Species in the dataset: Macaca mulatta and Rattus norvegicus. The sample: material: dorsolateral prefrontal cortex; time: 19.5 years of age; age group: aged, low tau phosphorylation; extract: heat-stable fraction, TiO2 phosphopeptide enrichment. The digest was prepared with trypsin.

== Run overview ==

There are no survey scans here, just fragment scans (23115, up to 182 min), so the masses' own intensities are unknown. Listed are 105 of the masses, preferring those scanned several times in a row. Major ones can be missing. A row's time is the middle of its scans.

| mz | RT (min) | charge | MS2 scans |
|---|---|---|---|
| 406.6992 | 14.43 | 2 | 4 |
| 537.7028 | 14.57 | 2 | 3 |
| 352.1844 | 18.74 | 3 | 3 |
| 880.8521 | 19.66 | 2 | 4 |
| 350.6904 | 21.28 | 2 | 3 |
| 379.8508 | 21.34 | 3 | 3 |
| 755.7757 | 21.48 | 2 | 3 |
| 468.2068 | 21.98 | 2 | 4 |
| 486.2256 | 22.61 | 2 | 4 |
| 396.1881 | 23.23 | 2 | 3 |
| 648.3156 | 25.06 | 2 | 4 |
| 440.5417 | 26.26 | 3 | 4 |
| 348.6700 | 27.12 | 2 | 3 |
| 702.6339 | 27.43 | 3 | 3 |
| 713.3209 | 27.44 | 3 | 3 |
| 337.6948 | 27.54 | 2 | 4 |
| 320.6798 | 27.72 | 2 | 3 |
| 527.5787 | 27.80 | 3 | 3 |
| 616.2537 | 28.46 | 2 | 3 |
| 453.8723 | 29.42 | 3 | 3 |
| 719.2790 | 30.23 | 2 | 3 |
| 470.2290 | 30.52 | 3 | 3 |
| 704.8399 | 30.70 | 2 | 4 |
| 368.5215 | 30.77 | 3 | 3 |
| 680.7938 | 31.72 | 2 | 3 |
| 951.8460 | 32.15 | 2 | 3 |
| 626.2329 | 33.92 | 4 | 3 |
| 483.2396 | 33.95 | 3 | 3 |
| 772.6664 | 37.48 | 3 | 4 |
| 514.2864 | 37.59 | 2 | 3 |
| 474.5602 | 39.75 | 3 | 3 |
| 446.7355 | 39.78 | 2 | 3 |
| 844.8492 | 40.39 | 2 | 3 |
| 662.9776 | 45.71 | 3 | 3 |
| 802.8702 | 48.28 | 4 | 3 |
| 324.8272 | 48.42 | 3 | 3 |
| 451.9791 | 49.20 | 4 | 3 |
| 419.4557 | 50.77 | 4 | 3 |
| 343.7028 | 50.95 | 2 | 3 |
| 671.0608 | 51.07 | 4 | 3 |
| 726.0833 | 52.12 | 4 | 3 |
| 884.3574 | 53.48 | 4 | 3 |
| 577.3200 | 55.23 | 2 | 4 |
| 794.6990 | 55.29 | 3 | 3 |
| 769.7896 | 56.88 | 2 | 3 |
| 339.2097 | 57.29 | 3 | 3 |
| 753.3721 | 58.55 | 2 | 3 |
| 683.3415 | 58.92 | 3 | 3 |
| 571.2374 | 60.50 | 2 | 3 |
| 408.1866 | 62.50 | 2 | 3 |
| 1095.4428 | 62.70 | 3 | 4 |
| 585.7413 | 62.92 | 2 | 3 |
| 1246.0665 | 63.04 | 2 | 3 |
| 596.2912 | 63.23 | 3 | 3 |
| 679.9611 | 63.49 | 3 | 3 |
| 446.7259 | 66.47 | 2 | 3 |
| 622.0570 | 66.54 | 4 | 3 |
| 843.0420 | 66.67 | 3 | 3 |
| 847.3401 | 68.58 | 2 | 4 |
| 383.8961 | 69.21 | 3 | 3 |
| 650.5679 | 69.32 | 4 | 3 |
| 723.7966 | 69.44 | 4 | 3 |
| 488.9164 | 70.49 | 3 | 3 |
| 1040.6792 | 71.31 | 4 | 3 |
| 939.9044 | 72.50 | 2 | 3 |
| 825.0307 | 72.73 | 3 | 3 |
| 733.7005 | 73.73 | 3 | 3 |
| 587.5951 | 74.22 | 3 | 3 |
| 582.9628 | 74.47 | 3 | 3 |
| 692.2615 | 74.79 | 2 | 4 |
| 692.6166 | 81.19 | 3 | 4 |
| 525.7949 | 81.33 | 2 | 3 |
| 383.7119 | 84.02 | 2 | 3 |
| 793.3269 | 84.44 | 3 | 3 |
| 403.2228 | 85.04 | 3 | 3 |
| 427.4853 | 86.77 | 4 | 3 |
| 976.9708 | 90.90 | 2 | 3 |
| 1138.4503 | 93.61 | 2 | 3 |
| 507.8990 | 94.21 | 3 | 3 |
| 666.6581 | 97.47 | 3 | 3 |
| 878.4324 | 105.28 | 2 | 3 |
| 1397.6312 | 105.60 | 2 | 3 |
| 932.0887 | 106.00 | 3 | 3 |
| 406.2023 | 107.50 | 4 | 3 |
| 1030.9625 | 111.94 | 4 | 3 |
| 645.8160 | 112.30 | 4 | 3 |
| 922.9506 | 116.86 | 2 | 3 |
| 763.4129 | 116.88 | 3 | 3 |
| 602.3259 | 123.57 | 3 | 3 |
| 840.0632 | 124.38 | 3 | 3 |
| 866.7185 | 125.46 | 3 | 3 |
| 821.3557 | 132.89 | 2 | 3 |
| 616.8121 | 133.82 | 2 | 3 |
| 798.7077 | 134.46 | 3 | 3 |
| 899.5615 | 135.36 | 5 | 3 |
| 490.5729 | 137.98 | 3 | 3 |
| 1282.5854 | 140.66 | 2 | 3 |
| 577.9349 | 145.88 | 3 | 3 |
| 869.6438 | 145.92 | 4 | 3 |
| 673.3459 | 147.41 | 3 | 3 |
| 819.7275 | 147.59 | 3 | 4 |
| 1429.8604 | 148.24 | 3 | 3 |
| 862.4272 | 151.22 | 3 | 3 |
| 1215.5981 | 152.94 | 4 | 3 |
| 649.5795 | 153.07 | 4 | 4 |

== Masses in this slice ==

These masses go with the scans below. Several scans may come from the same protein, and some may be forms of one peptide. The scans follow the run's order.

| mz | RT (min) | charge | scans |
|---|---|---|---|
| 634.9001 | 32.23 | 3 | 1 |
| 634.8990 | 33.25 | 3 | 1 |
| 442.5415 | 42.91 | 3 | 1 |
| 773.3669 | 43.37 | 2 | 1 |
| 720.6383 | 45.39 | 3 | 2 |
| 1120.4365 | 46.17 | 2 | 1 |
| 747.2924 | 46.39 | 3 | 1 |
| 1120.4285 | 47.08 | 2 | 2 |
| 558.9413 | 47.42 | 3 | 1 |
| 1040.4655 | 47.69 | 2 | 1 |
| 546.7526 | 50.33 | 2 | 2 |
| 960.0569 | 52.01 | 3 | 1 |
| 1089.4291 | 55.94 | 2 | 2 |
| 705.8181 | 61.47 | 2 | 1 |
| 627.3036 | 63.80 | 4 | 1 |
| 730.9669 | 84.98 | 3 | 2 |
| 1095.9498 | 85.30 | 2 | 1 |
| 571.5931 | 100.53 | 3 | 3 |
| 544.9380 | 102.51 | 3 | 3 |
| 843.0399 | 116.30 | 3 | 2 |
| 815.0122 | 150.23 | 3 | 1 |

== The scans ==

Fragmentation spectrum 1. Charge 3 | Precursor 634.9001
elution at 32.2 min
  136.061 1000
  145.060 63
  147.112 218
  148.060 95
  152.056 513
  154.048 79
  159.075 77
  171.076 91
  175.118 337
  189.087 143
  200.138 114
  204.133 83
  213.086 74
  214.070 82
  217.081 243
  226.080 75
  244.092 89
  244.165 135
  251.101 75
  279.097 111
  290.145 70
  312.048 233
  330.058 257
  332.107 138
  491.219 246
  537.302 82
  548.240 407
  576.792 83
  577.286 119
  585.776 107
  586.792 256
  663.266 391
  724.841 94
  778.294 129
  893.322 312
Matches:
* SEDYDAGGSQDDDGSNDR (prob. 0.99)
Interpreted peaks: 175.12 (y1), 290.15 (y2), 491.22 (y4), 548.24 (y5), 663.27 (y6), 778.29 (y7), 893.32 (y8), 217.08 (b2), 332.11 (b3), 189.09 (a2), 244.09 (DAG internal)

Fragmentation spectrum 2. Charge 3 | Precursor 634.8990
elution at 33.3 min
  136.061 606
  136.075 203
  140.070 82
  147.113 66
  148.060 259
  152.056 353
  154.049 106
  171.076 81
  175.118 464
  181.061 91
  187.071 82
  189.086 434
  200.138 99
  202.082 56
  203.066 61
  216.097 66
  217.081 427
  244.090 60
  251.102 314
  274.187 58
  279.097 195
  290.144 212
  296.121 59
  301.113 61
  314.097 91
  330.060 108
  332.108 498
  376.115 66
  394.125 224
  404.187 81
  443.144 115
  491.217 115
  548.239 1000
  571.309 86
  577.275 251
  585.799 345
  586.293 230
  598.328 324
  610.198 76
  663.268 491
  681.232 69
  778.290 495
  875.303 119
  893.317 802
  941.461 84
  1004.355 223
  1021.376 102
Same precursor as scan 1. The peaks in common include that scan's b3, y1, y2, y4, y5, y6, y7 and y8.
Matches:
* SEDYDAGGSQDDDGSNDR (prob. 0.99)
Interpreted peaks: 175.12 (y1), 290.14 (y2), 404.19 (y3), 491.22 (y4), 548.24 (y5), 663.27 (y6), 778.29 (y7), 893.32 (y8), 1021.38 (y9), 217.08 (b2), 332.11 (b3), 610.20 (b5), 681.23 (b6), 875.30 (y8-H2O), 1004.36 (y9-NH3), 314.10 (b3-H2O), 189.09 (a2), 187.07 (DA internal), 202.08 (SN internal), 216.10 (SQ internal), 244.09 (QD internal), 251.10 (DY-CO internal), 279.10 (DY internal), 301.11 (DAGG internal), 394.13 (DYD internal), 136.08 (imm(Y))

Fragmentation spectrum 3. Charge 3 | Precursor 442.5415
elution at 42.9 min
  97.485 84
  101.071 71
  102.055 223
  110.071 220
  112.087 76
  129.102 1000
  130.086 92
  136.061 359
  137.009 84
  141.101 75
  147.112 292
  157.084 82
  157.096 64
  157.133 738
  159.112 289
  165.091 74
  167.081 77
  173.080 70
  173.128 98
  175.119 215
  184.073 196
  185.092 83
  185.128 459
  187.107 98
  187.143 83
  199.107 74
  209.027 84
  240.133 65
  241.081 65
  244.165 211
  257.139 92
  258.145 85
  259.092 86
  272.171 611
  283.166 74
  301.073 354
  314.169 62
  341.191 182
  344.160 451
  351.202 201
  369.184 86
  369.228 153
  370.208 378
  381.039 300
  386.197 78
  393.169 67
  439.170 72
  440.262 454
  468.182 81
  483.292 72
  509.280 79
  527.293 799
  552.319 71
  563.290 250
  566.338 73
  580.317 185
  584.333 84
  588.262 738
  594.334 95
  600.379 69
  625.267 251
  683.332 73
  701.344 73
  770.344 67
Matches:
* KEQSDISVS(ph)PR (prob. 0.99)
Interpreted peaks: 175.12 (y1), 272.17 (y2), 439.17 (y3), 625.27 (y5), 258.15 (b2), 386.20 (b3), 588.26 (b5), 701.34 (b6), 341.19 (y3-H3PO4), 440.26 (y4-H3PO4), 527.29 (y5-H3PO4), 240.13 (b2-H2O), 185.09 (b3-NH3++), 683.33 (b6-H2O), 101.07 (imm(Q)), 102.06 (imm(E)), 112.09 (imm(R-NH3))

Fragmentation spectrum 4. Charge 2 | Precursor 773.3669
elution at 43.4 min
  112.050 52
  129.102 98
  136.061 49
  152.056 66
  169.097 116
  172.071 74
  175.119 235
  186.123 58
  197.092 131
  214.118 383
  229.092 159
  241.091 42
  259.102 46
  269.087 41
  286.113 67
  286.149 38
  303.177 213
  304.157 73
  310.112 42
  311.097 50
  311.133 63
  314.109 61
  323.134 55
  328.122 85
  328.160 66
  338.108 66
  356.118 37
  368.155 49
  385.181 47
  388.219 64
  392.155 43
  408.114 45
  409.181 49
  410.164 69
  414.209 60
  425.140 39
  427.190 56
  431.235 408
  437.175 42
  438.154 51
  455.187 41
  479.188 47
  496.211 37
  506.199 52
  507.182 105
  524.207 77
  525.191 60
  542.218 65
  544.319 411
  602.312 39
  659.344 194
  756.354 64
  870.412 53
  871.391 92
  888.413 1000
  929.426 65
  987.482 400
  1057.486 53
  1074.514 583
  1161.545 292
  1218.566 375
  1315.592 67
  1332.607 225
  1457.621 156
Matches:
* VNNGSSVDNDIQQR (prob. 0.99)
Interpreted peaks: 175.12 (y1), 303.18 (y2), 431.24 (y3), 544.32 (y4), 659.34 (y5), 888.41 (y7), 987.48 (y8), 1074.51 (y9), 1161.55 (y10), 1218.57 (y11), 1332.61 (y12), 214.12 (b2), 328.16 (b3), 385.18 (b4), 286.15 (y2-NH3), 414.21 (y3-NH3), 756.35 (y6-NH3), 871.39 (y7-NH3), 1057.49 (y9-NH3), 1315.59 (y12-NH3), 197.09 (b2-NH3), 311.13 (b3-NH3), 368.16 (b4-NH3), 455.19 (b5-NH3), 542.22 (b6-NH3), 186.12 (a2), 172.07 (NG internal), 229.09 (NN internal), 241.09 (NGS-H2O internal), 259.10 (NGS internal), 286.11 (NNG internal)

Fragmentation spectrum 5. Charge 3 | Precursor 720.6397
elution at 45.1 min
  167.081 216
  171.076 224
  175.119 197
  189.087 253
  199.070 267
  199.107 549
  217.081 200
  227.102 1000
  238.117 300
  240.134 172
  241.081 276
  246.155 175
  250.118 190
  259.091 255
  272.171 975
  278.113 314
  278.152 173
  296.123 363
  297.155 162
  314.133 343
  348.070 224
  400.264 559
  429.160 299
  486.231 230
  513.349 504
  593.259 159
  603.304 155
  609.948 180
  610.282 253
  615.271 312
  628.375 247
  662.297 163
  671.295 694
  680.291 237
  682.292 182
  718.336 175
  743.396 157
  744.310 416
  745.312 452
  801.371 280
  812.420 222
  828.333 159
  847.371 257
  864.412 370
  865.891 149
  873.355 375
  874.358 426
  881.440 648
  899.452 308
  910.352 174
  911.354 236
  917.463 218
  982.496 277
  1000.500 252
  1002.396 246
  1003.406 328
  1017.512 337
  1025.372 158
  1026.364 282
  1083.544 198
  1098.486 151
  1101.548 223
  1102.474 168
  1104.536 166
Matches:
* ESPESDTGSATTSS(ph)DDIKPR (prob. 0.75)
* ESPESDTGSATT(ph)SSDDIKPR (prob. 0.10)
* ESPESDTGSATTS(ph)SDDIKPR (prob. 0.10)
Too few site-determining ions to place the modification firmly.
Interpreted peaks, assuming the first: 175.12 (y1), 272.17 (y2), 400.26 (y3), 513.35 (y4), 628.38 (y5), 743.40 (y6), 1098.49 (y9), 217.08 (b2), 314.13 (b3), 812.42 (y7-H3PO4), 899.45 (y8-H3PO4), 1000.50 (y9-H3PO4), 1101.55 (y10-H3PO4), 199.07 (b2-H2O), 296.12 (b3-H2O), 189.09 (a2), 429.16 (PESD internal)
Probably co-isolated: RAEEEEEEEDDDSGEEMK [z=3] - 278.15 (y2), 486.23 (b4), 593.26 (y5), 615.27 (b5), 680.29 (y6), 744.31 (b6), 873.36 (b7), 1002.40 (b8), 1025.37 (y9)

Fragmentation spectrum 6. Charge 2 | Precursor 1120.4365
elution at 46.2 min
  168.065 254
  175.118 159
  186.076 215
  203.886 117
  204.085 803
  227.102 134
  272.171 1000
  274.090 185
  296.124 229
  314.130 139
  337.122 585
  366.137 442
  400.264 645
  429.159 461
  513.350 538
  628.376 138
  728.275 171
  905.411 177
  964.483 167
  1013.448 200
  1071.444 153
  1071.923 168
Matches:
* ES(ph)PESDTGSATTSS(ph)DDIKPR (prob. 0.10)
* ES(ph)PESDTGSATTS(ph)SDDIKPR (prob. 0.10)
* ESPESDTGS(ph)ATTSS(ph)DDIKPR (prob. 0.05)
* ESPESDTGS(ph)ATTS(ph)SDDIKPR (prob. 0.05)
* another sequence or form (prob. 0.70)
Too few site-determining ions to place the modification firmly.
Interpreted peaks, assuming the first: 175.12 (y1), 272.17 (y2), 400.26 (y3), 513.35 (y4), 628.38 (y5), 296.12 (b3-H3PO4), 728.28 (b7-H3PO4), 1071.44 (p-H3PO4++), 227.10 (PE internal), 429.16 (PESD internal)

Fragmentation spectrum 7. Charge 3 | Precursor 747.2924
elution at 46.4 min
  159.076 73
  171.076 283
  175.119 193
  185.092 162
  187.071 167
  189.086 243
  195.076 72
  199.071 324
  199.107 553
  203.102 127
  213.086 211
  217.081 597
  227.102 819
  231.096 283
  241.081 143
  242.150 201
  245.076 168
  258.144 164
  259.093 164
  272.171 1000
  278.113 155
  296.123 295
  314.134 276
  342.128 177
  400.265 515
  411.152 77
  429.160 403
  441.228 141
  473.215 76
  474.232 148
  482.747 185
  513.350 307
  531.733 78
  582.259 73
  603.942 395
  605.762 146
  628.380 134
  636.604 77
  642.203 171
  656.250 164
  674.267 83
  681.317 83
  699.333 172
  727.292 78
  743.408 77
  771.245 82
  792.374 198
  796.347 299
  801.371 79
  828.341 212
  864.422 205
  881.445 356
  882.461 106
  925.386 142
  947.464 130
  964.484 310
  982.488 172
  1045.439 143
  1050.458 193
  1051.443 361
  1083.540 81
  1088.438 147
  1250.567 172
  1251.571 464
Matches: unknown

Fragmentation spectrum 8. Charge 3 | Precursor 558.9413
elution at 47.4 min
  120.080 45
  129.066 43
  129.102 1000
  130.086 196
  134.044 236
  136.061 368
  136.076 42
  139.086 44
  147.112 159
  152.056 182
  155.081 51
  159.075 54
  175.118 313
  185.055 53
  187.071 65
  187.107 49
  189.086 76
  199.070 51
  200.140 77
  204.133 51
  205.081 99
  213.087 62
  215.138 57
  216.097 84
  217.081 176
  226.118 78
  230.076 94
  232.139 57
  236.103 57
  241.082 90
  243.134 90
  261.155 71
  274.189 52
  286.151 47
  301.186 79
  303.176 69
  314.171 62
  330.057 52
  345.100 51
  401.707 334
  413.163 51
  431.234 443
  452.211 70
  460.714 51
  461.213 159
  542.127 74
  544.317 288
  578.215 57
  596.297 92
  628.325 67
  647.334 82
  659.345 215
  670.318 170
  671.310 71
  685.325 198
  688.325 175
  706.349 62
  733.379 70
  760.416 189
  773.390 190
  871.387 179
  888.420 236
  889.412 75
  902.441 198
Against scan 4, this peptide measures about 129.08 Da heavier. Shared peaks include scan 4's y1, y2, y3, y4, y5 and y7.
Matches:
* KVNN(deam)GSSVDNDIQQR (prob. 0.75)
* KVN(deam)NGSSVDNDIQQR (prob. 0.15)
Interpreted peaks, assuming the first: 175.12 (y1), 303.18 (y2), 431.23 (y3), 544.32 (y4), 659.35 (y5), 773.39 (y6), 888.42 (y7), 688.33 (b7), 286.15 (y2-NH3), 871.39 (y7-NH3), 670.32 (b7-H2O), 345.10 (DND internal)

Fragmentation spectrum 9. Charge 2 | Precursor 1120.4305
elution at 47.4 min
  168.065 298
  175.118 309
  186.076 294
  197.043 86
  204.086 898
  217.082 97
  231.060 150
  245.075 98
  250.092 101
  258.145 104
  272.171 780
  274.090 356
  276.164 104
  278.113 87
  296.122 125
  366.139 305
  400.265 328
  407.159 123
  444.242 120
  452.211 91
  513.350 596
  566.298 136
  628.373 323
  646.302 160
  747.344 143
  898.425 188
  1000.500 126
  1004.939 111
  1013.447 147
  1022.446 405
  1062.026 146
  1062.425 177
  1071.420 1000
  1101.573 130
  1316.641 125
Matches:
* ESPES(ph)DTGSATTSS(ph)DDIKPR (prob. 0.20)
* ESPES(ph)DTGSATTS(ph)SDDIKPR (prob. 0.20)
* ES(ph)PESDTGSATTSS(ph)DDIKPR (prob. 0.10)
* ESPESDT(ph)GSATTSS(ph)DDIKPR (prob. 0.10)
* another sequence or form (prob. 0.40)
Too few site-determining ions to place the modification firmly.
Interpreted peaks, assuming the first: 175.12 (y1), 272.17 (y2), 400.27 (y3), 513.35 (y4), 628.37 (y5), 217.08 (b2), 1000.50 (y9-H3PO4), 1316.64 (y13-H3PO4), 296.12 (b3-H2O)

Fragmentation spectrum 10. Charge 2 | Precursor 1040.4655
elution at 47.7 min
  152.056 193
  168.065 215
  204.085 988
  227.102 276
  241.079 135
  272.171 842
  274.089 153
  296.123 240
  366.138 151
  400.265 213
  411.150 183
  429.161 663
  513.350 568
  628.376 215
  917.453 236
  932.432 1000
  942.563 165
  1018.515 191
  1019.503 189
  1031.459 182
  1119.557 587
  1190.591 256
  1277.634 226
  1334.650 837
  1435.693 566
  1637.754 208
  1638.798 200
Matches:
* ESPESDTGSATTSSDDIKPR (prob. 0.99)
Interpreted peaks: 272.17 (y2), 400.27 (y3), 513.35 (y4), 628.38 (y5), 917.45 (y8), 1018.52 (y9), 1119.56 (y10), 1190.59 (y11), 1277.63 (y12), 1334.65 (y13), 1435.69 (y14), 1637.75 (y16), 932.43 (y18++), 296.12 (b3-H2O), 1031.46 (p-H2O++), 227.10 (PE internal), 429.16 (PESD internal)

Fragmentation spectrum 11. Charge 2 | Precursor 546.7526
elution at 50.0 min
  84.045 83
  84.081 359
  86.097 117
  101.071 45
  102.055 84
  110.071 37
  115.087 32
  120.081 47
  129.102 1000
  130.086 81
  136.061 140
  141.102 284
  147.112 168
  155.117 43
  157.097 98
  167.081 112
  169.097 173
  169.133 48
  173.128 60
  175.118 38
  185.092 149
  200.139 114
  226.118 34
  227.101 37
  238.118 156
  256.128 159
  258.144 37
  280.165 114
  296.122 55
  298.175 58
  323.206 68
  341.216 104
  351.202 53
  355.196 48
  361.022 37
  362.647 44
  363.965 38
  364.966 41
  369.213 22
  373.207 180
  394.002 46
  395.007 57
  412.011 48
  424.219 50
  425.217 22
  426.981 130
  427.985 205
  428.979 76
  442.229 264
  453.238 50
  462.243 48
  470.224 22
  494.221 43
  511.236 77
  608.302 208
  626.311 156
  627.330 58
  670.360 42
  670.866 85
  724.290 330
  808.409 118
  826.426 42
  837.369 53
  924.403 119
Matches:
* APSLPSS(ph)PEK (prob. 0.95)
Interpreted peaks: 147.11 (y1), 373.21 (y3), 724.29 (y6), 362.65 (y6++), 837.37 (y7), 924.40 (y8), 511.24 (y9++), 169.10 (b2), 256.13 (b3), 369.21 (b4), 129.10 (y1-H2O), 130.09 (y1-NH3), 258.14 (y2-H2O), 355.20 (y3-H2O), 442.23 (y4-H3PO4), 626.31 (y6-H3PO4), 826.43 (y8-H3PO4), 462.24 (y9-H3PO4++), 238.12 (b3-H2O), 351.20 (b4-H2O), 141.10 (a2), 341.22 (a4), 280.17 (PSL-H2O internal), 298.18 (PSL internal), 84.05 (imm(E-H2O)), 84.08 (imm(K-NH3)), 86.10 (imm(L/I)), 102.06 (imm(E))

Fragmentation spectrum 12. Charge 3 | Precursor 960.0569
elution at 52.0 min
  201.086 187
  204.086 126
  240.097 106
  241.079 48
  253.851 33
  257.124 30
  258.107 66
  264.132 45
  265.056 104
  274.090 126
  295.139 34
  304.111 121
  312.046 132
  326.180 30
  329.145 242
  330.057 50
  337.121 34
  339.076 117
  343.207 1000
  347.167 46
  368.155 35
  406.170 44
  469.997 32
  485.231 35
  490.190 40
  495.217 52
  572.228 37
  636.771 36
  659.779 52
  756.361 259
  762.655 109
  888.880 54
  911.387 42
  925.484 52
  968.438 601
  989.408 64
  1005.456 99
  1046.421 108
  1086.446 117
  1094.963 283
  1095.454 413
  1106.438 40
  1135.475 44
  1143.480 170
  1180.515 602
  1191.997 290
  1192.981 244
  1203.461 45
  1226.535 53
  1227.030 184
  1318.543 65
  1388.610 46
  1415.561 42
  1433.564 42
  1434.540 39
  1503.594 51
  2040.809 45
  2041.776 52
Matches:
* AEQPS(ph)PPNSDSGQDAHPDPDSNPDPAR (prob. 0.90)
Interpreted peaks: 343.21 (y3), 756.36 (y7), 968.44 (y9), 1180.52 (y11), 1388.61 (y13), 989.41 (y19++), 1046.42 (y20++), 1094.96 (y21++), 1143.48 (y22++), 201.09 (b2), 329.15 (b3), 326.18 (y3-NH3), 1086.45 (y21-NH3++), 495.22 (b5-H3PO4), 240.10 (EQ-H2O internal), 258.11 (EQ internal), 265.06 (PS(ph) internal)

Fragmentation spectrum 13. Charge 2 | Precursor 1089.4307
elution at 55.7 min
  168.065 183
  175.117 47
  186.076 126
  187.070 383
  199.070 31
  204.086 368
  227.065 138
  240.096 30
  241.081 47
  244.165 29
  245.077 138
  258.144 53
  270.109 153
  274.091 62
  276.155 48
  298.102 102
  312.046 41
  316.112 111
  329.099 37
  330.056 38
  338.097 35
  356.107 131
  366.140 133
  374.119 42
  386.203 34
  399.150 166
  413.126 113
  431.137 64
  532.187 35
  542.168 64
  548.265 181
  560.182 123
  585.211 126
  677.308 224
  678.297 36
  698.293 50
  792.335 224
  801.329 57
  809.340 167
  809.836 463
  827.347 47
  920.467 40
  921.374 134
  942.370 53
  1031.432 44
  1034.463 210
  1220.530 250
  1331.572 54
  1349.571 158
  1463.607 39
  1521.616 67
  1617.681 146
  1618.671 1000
Matches:
* EDEGEPGDEGQLEDEGSQEK isolated at M+1 (prob. 0.90)
Interpreted peaks: 276.16 (y2), 548.27 (y5), 677.31 (y6), 792.34 (y7), 921.37 (y8), 1034.46 (y9), 1463.61 (y13), 1617.68 (y15), 809.34 (y15++), 245.08 (b2), 374.12 (b3), 431.14 (b4), 560.18 (b5), 258.14 (y2-H2O), 386.20 (y3-H2O), 227.07 (b2-H2O), 356.11 (b3-H2O), 413.13 (b4-H2O), 542.17 (b5-H2O), 532.19 (a5), 270.11 (PGD internal), 298.10 (EGE-H2O internal), 316.11 (EGE internal), 399.15 (EPGD internal), 809.84 (y15++ isotope), 1618.67 (y15 isotope)

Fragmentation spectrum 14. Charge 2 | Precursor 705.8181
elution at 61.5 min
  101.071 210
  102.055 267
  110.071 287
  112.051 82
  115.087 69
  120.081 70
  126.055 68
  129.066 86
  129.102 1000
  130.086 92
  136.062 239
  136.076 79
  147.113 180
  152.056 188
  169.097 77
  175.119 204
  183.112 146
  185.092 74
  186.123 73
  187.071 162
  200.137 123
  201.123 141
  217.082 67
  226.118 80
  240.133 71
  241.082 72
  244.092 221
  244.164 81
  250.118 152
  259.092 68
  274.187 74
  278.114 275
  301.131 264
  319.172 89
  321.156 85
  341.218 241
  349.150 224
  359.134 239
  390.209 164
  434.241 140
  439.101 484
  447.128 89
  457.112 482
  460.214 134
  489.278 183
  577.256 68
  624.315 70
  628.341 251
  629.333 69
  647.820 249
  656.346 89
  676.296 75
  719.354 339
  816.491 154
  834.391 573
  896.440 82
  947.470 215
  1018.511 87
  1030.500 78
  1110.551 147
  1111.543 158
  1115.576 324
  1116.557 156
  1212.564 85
Matches:
* QS(ph)PALDTEVASGR (prob. 0.99)
Interpreted peaks: 175.12 (y1), 319.17 (y3), 390.21 (y4), 489.28 (y5), 719.35 (y7), 834.39 (y8), 947.47 (y9), 1018.51 (y10), 1115.58 (y11), 447.13 (b4-NH3), 101.07 (a1), 102.06 (imm(E))

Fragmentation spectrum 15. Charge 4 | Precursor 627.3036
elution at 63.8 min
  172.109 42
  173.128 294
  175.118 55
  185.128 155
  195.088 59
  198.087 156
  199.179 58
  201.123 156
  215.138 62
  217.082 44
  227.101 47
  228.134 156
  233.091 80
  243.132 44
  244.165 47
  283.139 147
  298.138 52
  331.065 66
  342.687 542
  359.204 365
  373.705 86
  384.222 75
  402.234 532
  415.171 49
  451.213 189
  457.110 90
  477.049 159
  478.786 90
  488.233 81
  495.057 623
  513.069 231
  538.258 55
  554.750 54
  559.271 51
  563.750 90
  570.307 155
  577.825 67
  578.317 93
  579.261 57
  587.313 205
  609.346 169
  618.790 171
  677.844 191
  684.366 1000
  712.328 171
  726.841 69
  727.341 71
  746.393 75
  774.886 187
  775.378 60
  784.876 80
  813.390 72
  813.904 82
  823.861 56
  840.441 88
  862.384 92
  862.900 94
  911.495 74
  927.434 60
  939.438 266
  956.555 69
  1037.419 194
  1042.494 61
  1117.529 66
Matches:
* GSAGQAGRPGS(ph)PGHQGLAGVPGQPGTK (prob. 0.85)
* another sequence or form (prob. 0.15)
Interpreted peaks: 402.23 (y4), 587.31 (y6), 684.37 (y7), 342.69 (y7++), 911.50 (y10), 862.90 (y18++), 1117.53 (y23++), 862.38 (b19++), 384.22 (y4-H2O), 198.09 (b3-H2O), 784.88 (b18-H3PO4++), 813.39 (b19-H3PO4++), 228.13 (AGV internal), 283.14 (PGQ internal), 538.26 (PGQPGT internal)

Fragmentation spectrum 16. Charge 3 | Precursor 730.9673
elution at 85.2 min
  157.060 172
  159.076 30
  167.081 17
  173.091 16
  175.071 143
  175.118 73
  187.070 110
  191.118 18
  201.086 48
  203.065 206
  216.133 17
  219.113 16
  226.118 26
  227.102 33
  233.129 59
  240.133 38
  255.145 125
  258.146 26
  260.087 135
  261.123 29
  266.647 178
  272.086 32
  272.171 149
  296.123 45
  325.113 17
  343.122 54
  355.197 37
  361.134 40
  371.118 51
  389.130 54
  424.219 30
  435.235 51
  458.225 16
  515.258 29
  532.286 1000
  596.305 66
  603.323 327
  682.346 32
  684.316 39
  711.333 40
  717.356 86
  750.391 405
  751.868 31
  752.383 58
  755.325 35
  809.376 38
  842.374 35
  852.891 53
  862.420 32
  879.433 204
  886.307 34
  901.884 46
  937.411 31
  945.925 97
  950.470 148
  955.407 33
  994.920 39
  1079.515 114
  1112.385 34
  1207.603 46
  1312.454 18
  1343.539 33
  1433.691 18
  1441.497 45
Matches:
* SDGESDS(ph)PEKEAEFAPYPR (prob. 0.99)
Interpreted peaks: 175.12 (y1), 272.17 (y2), 435.24 (y3), 532.29 (y4), 266.65 (y4++), 603.32 (y5), 750.39 (y6), 879.43 (y7), 950.47 (y8), 1079.52 (y9), 1207.60 (y10), 1433.69 (y12), 717.36 (y12++), 901.88 (y15++), 994.92 (y17++), 203.07 (b2), 260.09 (b3), 389.13 (b4), 1112.39 (b10), 1312.45 (b12), 1441.50 (b13), 255.15 (y2-NH3), 515.26 (y4-NH3), 751.87 (y13-H3PO4++), 809.38 (y14-H3PO4++), 852.89 (y15-H3PO4++), 945.93 (y17-H3PO4++), 371.12 (b4-H2O), 886.31 (b9-H3PO4), 175.07 (a2), 361.13 (a4), 159.08 (GE-CO internal), 173.09 (EA-CO internal), 187.07 (GE internal), 191.12 (FA-CO internal), 201.09 (EA internal), 219.11 (FA internal), 227.10 (PE internal), 233.13 (PY-CO internal), 240.13 (EK-H2O internal), 258.15 (EK internal), 261.12 (PY internal), 355.20 (PEK internal), 458.23 (EKEA internal), 684.32 (PEKEAE internal)

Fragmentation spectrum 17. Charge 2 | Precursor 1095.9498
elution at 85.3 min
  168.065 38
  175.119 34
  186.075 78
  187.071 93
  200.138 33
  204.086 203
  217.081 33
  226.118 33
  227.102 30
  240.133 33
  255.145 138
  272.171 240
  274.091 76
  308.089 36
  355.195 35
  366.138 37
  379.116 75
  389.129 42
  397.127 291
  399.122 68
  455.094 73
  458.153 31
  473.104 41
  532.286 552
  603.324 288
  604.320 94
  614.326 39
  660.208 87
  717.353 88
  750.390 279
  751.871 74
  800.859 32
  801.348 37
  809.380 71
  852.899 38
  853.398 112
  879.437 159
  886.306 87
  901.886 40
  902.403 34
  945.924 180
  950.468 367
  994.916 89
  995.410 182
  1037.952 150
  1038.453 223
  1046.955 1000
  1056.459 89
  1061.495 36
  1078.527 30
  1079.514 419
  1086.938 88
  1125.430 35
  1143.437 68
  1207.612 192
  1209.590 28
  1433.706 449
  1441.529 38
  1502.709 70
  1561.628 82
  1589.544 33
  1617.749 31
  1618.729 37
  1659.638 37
The same neutral mass as scan 16, in a different charge state and at about the same time. Recurring here: scan 16's y7, y8, y9, y10, y12, y12++, y15++ and y17++.
Matches:
* SDGESDS(ph)PEKEAEFAPYPR (prob. 0.99)
Interpreted peaks: 175.12 (y1), 272.17 (y2), 532.29 (y4), 603.32 (y5), 750.39 (y6), 879.44 (y7), 950.47 (y8), 1079.51 (y9), 1207.61 (y10), 604.32 (y10++), 1433.71 (y12), 717.35 (y12++), 800.86 (y13++), 901.89 (y15++), 994.92 (y17++), 389.13 (b4), 1441.53 (b13), 1659.64 (b15), 255.15 (y2-NH3), 1061.50 (y9-H2O), 1502.71 (y13-H3PO4), 751.87 (y13-H3PO4++), 1617.75 (y14-H3PO4), 809.38 (y14-H3PO4++), 852.90 (y15-H3PO4++), 945.92 (y17-H3PO4++), 458.15 (b5-H2O), 660.21 (b7-H3PO4), 886.31 (b9-H3PO4), 1143.44 (b11-H3PO4), 1561.63 (b15-H3PO4), 1046.96 (p-H3PO4++), 1086.94 (p-H2O++), 187.07 (GE internal), 217.08 (ES internal), 227.10 (PE internal), 355.20 (PEK internal), 995.41 (y17++ isotope)

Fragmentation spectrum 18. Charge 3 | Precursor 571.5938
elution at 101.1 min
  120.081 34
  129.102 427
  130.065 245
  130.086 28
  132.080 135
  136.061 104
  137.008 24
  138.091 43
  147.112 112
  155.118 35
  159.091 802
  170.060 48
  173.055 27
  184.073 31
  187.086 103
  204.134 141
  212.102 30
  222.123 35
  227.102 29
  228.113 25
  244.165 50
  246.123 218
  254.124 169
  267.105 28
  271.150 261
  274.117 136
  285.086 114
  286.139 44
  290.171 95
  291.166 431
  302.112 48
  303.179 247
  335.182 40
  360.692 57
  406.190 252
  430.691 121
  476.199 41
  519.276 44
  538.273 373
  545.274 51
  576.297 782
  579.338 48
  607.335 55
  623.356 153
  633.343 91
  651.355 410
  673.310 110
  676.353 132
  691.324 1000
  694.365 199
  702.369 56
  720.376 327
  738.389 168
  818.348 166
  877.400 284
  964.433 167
Matches:
* NRPTS(ph)ISWDGLDSGK (prob. 0.55)
* NRPT(ph)SISWDGLDSGK (prob. 0.45)
Too few site-determining ions to place the modification firmly.
Interpreted peaks, assuming the first: 147.11 (y1), 204.13 (y2), 291.17 (y3), 406.19 (y4), 519.28 (y5), 576.30 (y6), 691.32 (y7), 877.40 (y8), 964.43 (y9), 271.15 (b2), 129.10 (y1-H2O), 130.09 (y1-NH3), 673.31 (y7-H2O), 430.69 (y8-NH3++), 254.12 (b2-NH3), 538.27 (b5-H3PO4), 651.36 (b6-H3PO4), 738.39 (b7-H3PO4), 818.35 (b7-H2O), 173.06 (DG internal), 246.12 (SW-CO internal), 274.12 (SW internal), 286.14 (DGL internal), 302.11 (WD internal), 159.09 (imm(W))

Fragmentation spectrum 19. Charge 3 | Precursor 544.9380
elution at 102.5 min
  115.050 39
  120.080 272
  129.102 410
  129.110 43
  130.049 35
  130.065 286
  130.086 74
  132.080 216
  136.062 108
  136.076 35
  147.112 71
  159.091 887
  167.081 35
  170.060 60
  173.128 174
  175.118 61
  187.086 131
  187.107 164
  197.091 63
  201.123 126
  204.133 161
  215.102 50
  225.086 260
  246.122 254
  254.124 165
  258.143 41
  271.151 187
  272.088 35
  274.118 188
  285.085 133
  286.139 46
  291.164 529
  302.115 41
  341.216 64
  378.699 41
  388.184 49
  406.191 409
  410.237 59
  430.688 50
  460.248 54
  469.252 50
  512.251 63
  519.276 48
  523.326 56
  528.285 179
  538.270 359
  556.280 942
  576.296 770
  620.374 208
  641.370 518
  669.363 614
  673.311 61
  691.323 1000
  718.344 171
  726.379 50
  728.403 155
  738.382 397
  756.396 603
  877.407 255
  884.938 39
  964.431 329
Matches:
* NRPTSISWDGLDSGK (prob. 0.99)
Interpreted peaks: 147.11 (y1), 204.13 (y2), 291.16 (y3), 406.19 (y4), 519.28 (y5), 576.30 (y6), 691.32 (y7), 877.41 (y8), 964.43 (y9), 271.15 (b2), 469.25 (b4), 556.28 (b5), 669.36 (b6), 756.40 (b7), 378.70 (b7++), 129.10 (y1-H2O), 130.09 (y1-NH3), 187.11 (y2-NH3), 388.18 (y4-H2O), 673.31 (y7-H2O), 430.69 (y8-NH3++), 254.12 (b2-NH3), 538.27 (b5-H2O), 738.38 (b7-H2O), 528.29 (a5), 641.37 (a6), 728.40 (a7), 173.13 (SI-CO internal), 201.12 (SI internal), 246.12 (SW-CO internal), 274.12 (SW internal), 286.14 (PTS internal), 159.09 (imm(W))

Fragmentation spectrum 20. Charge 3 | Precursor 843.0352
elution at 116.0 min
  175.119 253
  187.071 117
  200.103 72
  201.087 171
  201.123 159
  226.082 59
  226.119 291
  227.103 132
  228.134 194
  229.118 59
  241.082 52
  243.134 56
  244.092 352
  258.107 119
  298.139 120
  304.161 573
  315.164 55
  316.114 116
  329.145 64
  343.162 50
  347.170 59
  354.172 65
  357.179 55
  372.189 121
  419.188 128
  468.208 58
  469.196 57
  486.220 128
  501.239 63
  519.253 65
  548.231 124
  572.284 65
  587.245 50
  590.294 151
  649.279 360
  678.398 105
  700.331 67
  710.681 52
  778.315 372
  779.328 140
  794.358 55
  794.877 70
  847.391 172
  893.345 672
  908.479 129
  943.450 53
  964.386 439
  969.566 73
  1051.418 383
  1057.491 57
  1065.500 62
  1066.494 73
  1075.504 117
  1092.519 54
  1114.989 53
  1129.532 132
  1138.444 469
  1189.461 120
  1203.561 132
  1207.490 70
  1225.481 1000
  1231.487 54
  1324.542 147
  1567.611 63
Matches:
* GSVQFAQEIDQVSSSADETEDER (prob. 0.90)
Interpreted peaks: 175.12 (y1), 304.16 (y2), 419.19 (y3), 548.23 (y4), 649.28 (y5), 778.32 (y6), 893.35 (y7), 964.39 (y8), 1051.42 (y9), 1138.44 (y10), 1225.48 (y11), 1324.54 (y12), 1567.61 (y14), 372.19 (b4), 519.25 (b5), 590.29 (b6), 847.39 (b8), 1075.50 (b10), 1203.56 (b11), 226.12 (b3-H2O), 354.17 (b4-H2O), 501.24 (b5-H2O), 572.28 (b6-H2O), 700.33 (b7-H2O), 943.45 (b9-NH3), 1057.49 (b10-H2O), 187.07 (AD internal), 200.10 (AQ internal), 201.12 (ID-CO internal), 228.13 (VQ internal), 229.12 (ID internal), 243.13 (EI internal), 244.09 (DQ internal), 258.11 (QE internal), 315.16 (SVQ internal), 316.11 (ADE internal), 329.15 (AQE internal), 343.16 (DQV internal), 347.17 (QFA internal), 357.18 (IDQ internal), 486.22 (QEID internal)

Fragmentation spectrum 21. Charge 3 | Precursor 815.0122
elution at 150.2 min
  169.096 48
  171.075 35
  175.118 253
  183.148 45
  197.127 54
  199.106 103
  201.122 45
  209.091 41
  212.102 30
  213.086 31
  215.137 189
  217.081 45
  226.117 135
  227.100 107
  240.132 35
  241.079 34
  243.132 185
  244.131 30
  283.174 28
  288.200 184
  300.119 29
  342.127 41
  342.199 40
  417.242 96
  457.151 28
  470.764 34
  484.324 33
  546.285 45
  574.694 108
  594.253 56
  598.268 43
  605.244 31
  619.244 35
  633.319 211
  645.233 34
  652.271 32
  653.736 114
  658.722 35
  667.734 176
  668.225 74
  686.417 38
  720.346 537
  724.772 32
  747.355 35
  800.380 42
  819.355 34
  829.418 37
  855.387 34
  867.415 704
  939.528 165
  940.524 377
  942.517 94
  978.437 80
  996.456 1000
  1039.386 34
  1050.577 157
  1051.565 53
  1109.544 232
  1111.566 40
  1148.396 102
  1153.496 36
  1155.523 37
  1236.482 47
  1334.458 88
Matches:
* SDKGHS(ph)PEDDWIEFSSEEIR (prob. 0.70)
* S(ph)DKGHSPEDDWIEFSSEEIR (prob. 0.20)
Too few site-determining ions to place the modification firmly.
Interpreted peaks, assuming the first: 175.12 (y1), 288.20 (y2), 417.24 (y3), 546.29 (y4), 633.32 (y5), 720.35 (y6), 867.42 (y7), 996.46 (y8), 1109.54 (y9), 574.69 (b10++), 1334.46 (b11), 667.73 (b11++), 978.44 (y8-H2O), 594.25 (b6-H3PO4), 1236.48 (b11-H3PO4), 658.72 (b11-H2O++), 199.11 (PE-CO internal), 209.09 (PE-H2O internal), 215.14 (IE-CO internal), 217.08 (SE internal), 227.10 (PE internal), 243.13 (IE internal), 342.13 (PED internal), 457.15 (PEDD internal)

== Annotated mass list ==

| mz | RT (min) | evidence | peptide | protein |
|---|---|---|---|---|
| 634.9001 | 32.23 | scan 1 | SEDYDAGGSQDDDGSNDR | C1H1orf146 |
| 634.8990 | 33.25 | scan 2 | SEDYDAGGSQDDDGSNDR | C1H1orf146 |
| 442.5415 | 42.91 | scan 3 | KEQSDISVS(ph)PR | RSRC2 |
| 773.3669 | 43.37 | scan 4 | VNNGSSVDNDIQQR | C1H1orf146 |
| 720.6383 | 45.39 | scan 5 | ESPESDTGSATTSS(ph)DDIKPR (site uncertain) | C1H1orf146 |
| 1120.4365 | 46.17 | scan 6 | ES(ph)PESDTGSATTSS(ph)DDIKPR (only a guess) | C1H1orf146, if the peptide is right |
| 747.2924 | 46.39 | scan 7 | no label | - |
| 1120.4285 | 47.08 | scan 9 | ESPES(ph)DTGSATTSS(ph)DDIKPR (only a guess) | C1H1orf146, if the peptide is right |
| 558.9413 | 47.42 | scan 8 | KVNN(deam)GSSVDNDIQQR (uncertain) | C1H1orf146 |
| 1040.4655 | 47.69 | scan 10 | ESPESDTGSATTSSDDIKPR | C1H1orf146 |
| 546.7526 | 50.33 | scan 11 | APSLPSS(ph)PEK | Ankyrin-3 (G7N2F0) |
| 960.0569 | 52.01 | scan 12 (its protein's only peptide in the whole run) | AEQPS(ph)PPNSDSGQDAHPDPDSNPDPAR | SPINDOC (rests on one peptide) |
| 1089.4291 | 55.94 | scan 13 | EDEGEPGDEGQLEDEGSQEK isolated at M+1 | TCEAL3 |
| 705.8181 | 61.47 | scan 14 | QS(ph)PALDTEVASGR | FMN2 |
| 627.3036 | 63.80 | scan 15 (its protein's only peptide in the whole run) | GSAGQAGRPGS(ph)PGHQGLAGVPGQPGTK | COL9A2 (rests on one peptide) |
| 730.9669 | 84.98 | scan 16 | SDGESDS(ph)PEKEAEFAPYPR | APBA1 |
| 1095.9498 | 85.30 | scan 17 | SDGESDS(ph)PEKEAEFAPYPR | APBA1 |
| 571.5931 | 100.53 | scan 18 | NRPTS(ph)ISWDGLDSGK (site uncertain) | PEBP1 |
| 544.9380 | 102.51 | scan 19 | NRPTSISWDGLDSGK | PEBP1 |
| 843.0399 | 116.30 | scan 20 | GSVQFAQEIDQVSSSADETEDER | C1H1orf146 |
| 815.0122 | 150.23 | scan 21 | SDKGHS(ph)PEDDWIEFSSEEIR (site uncertain) | Ankyrin-3 (G7N2F0) |

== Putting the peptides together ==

- Scans 1, 2, 4, 5, 8, 10 and 20: 5 peptides of BTB/POZ domain-containing protein 8 (C1H1orf146, A0A5F8A6B3). These scans cover residues 1417-1454, 1538-1560 and 1726-1740 of its 1964 residues. Scans 6 and 9 may belong here too.
- Scans 11 and 21: 2 peptides of Ankyrin-3 (EGK_19834, G7N2F0). These scans cover residues 1979-1998 and 2666-2675 of its 4376 residues.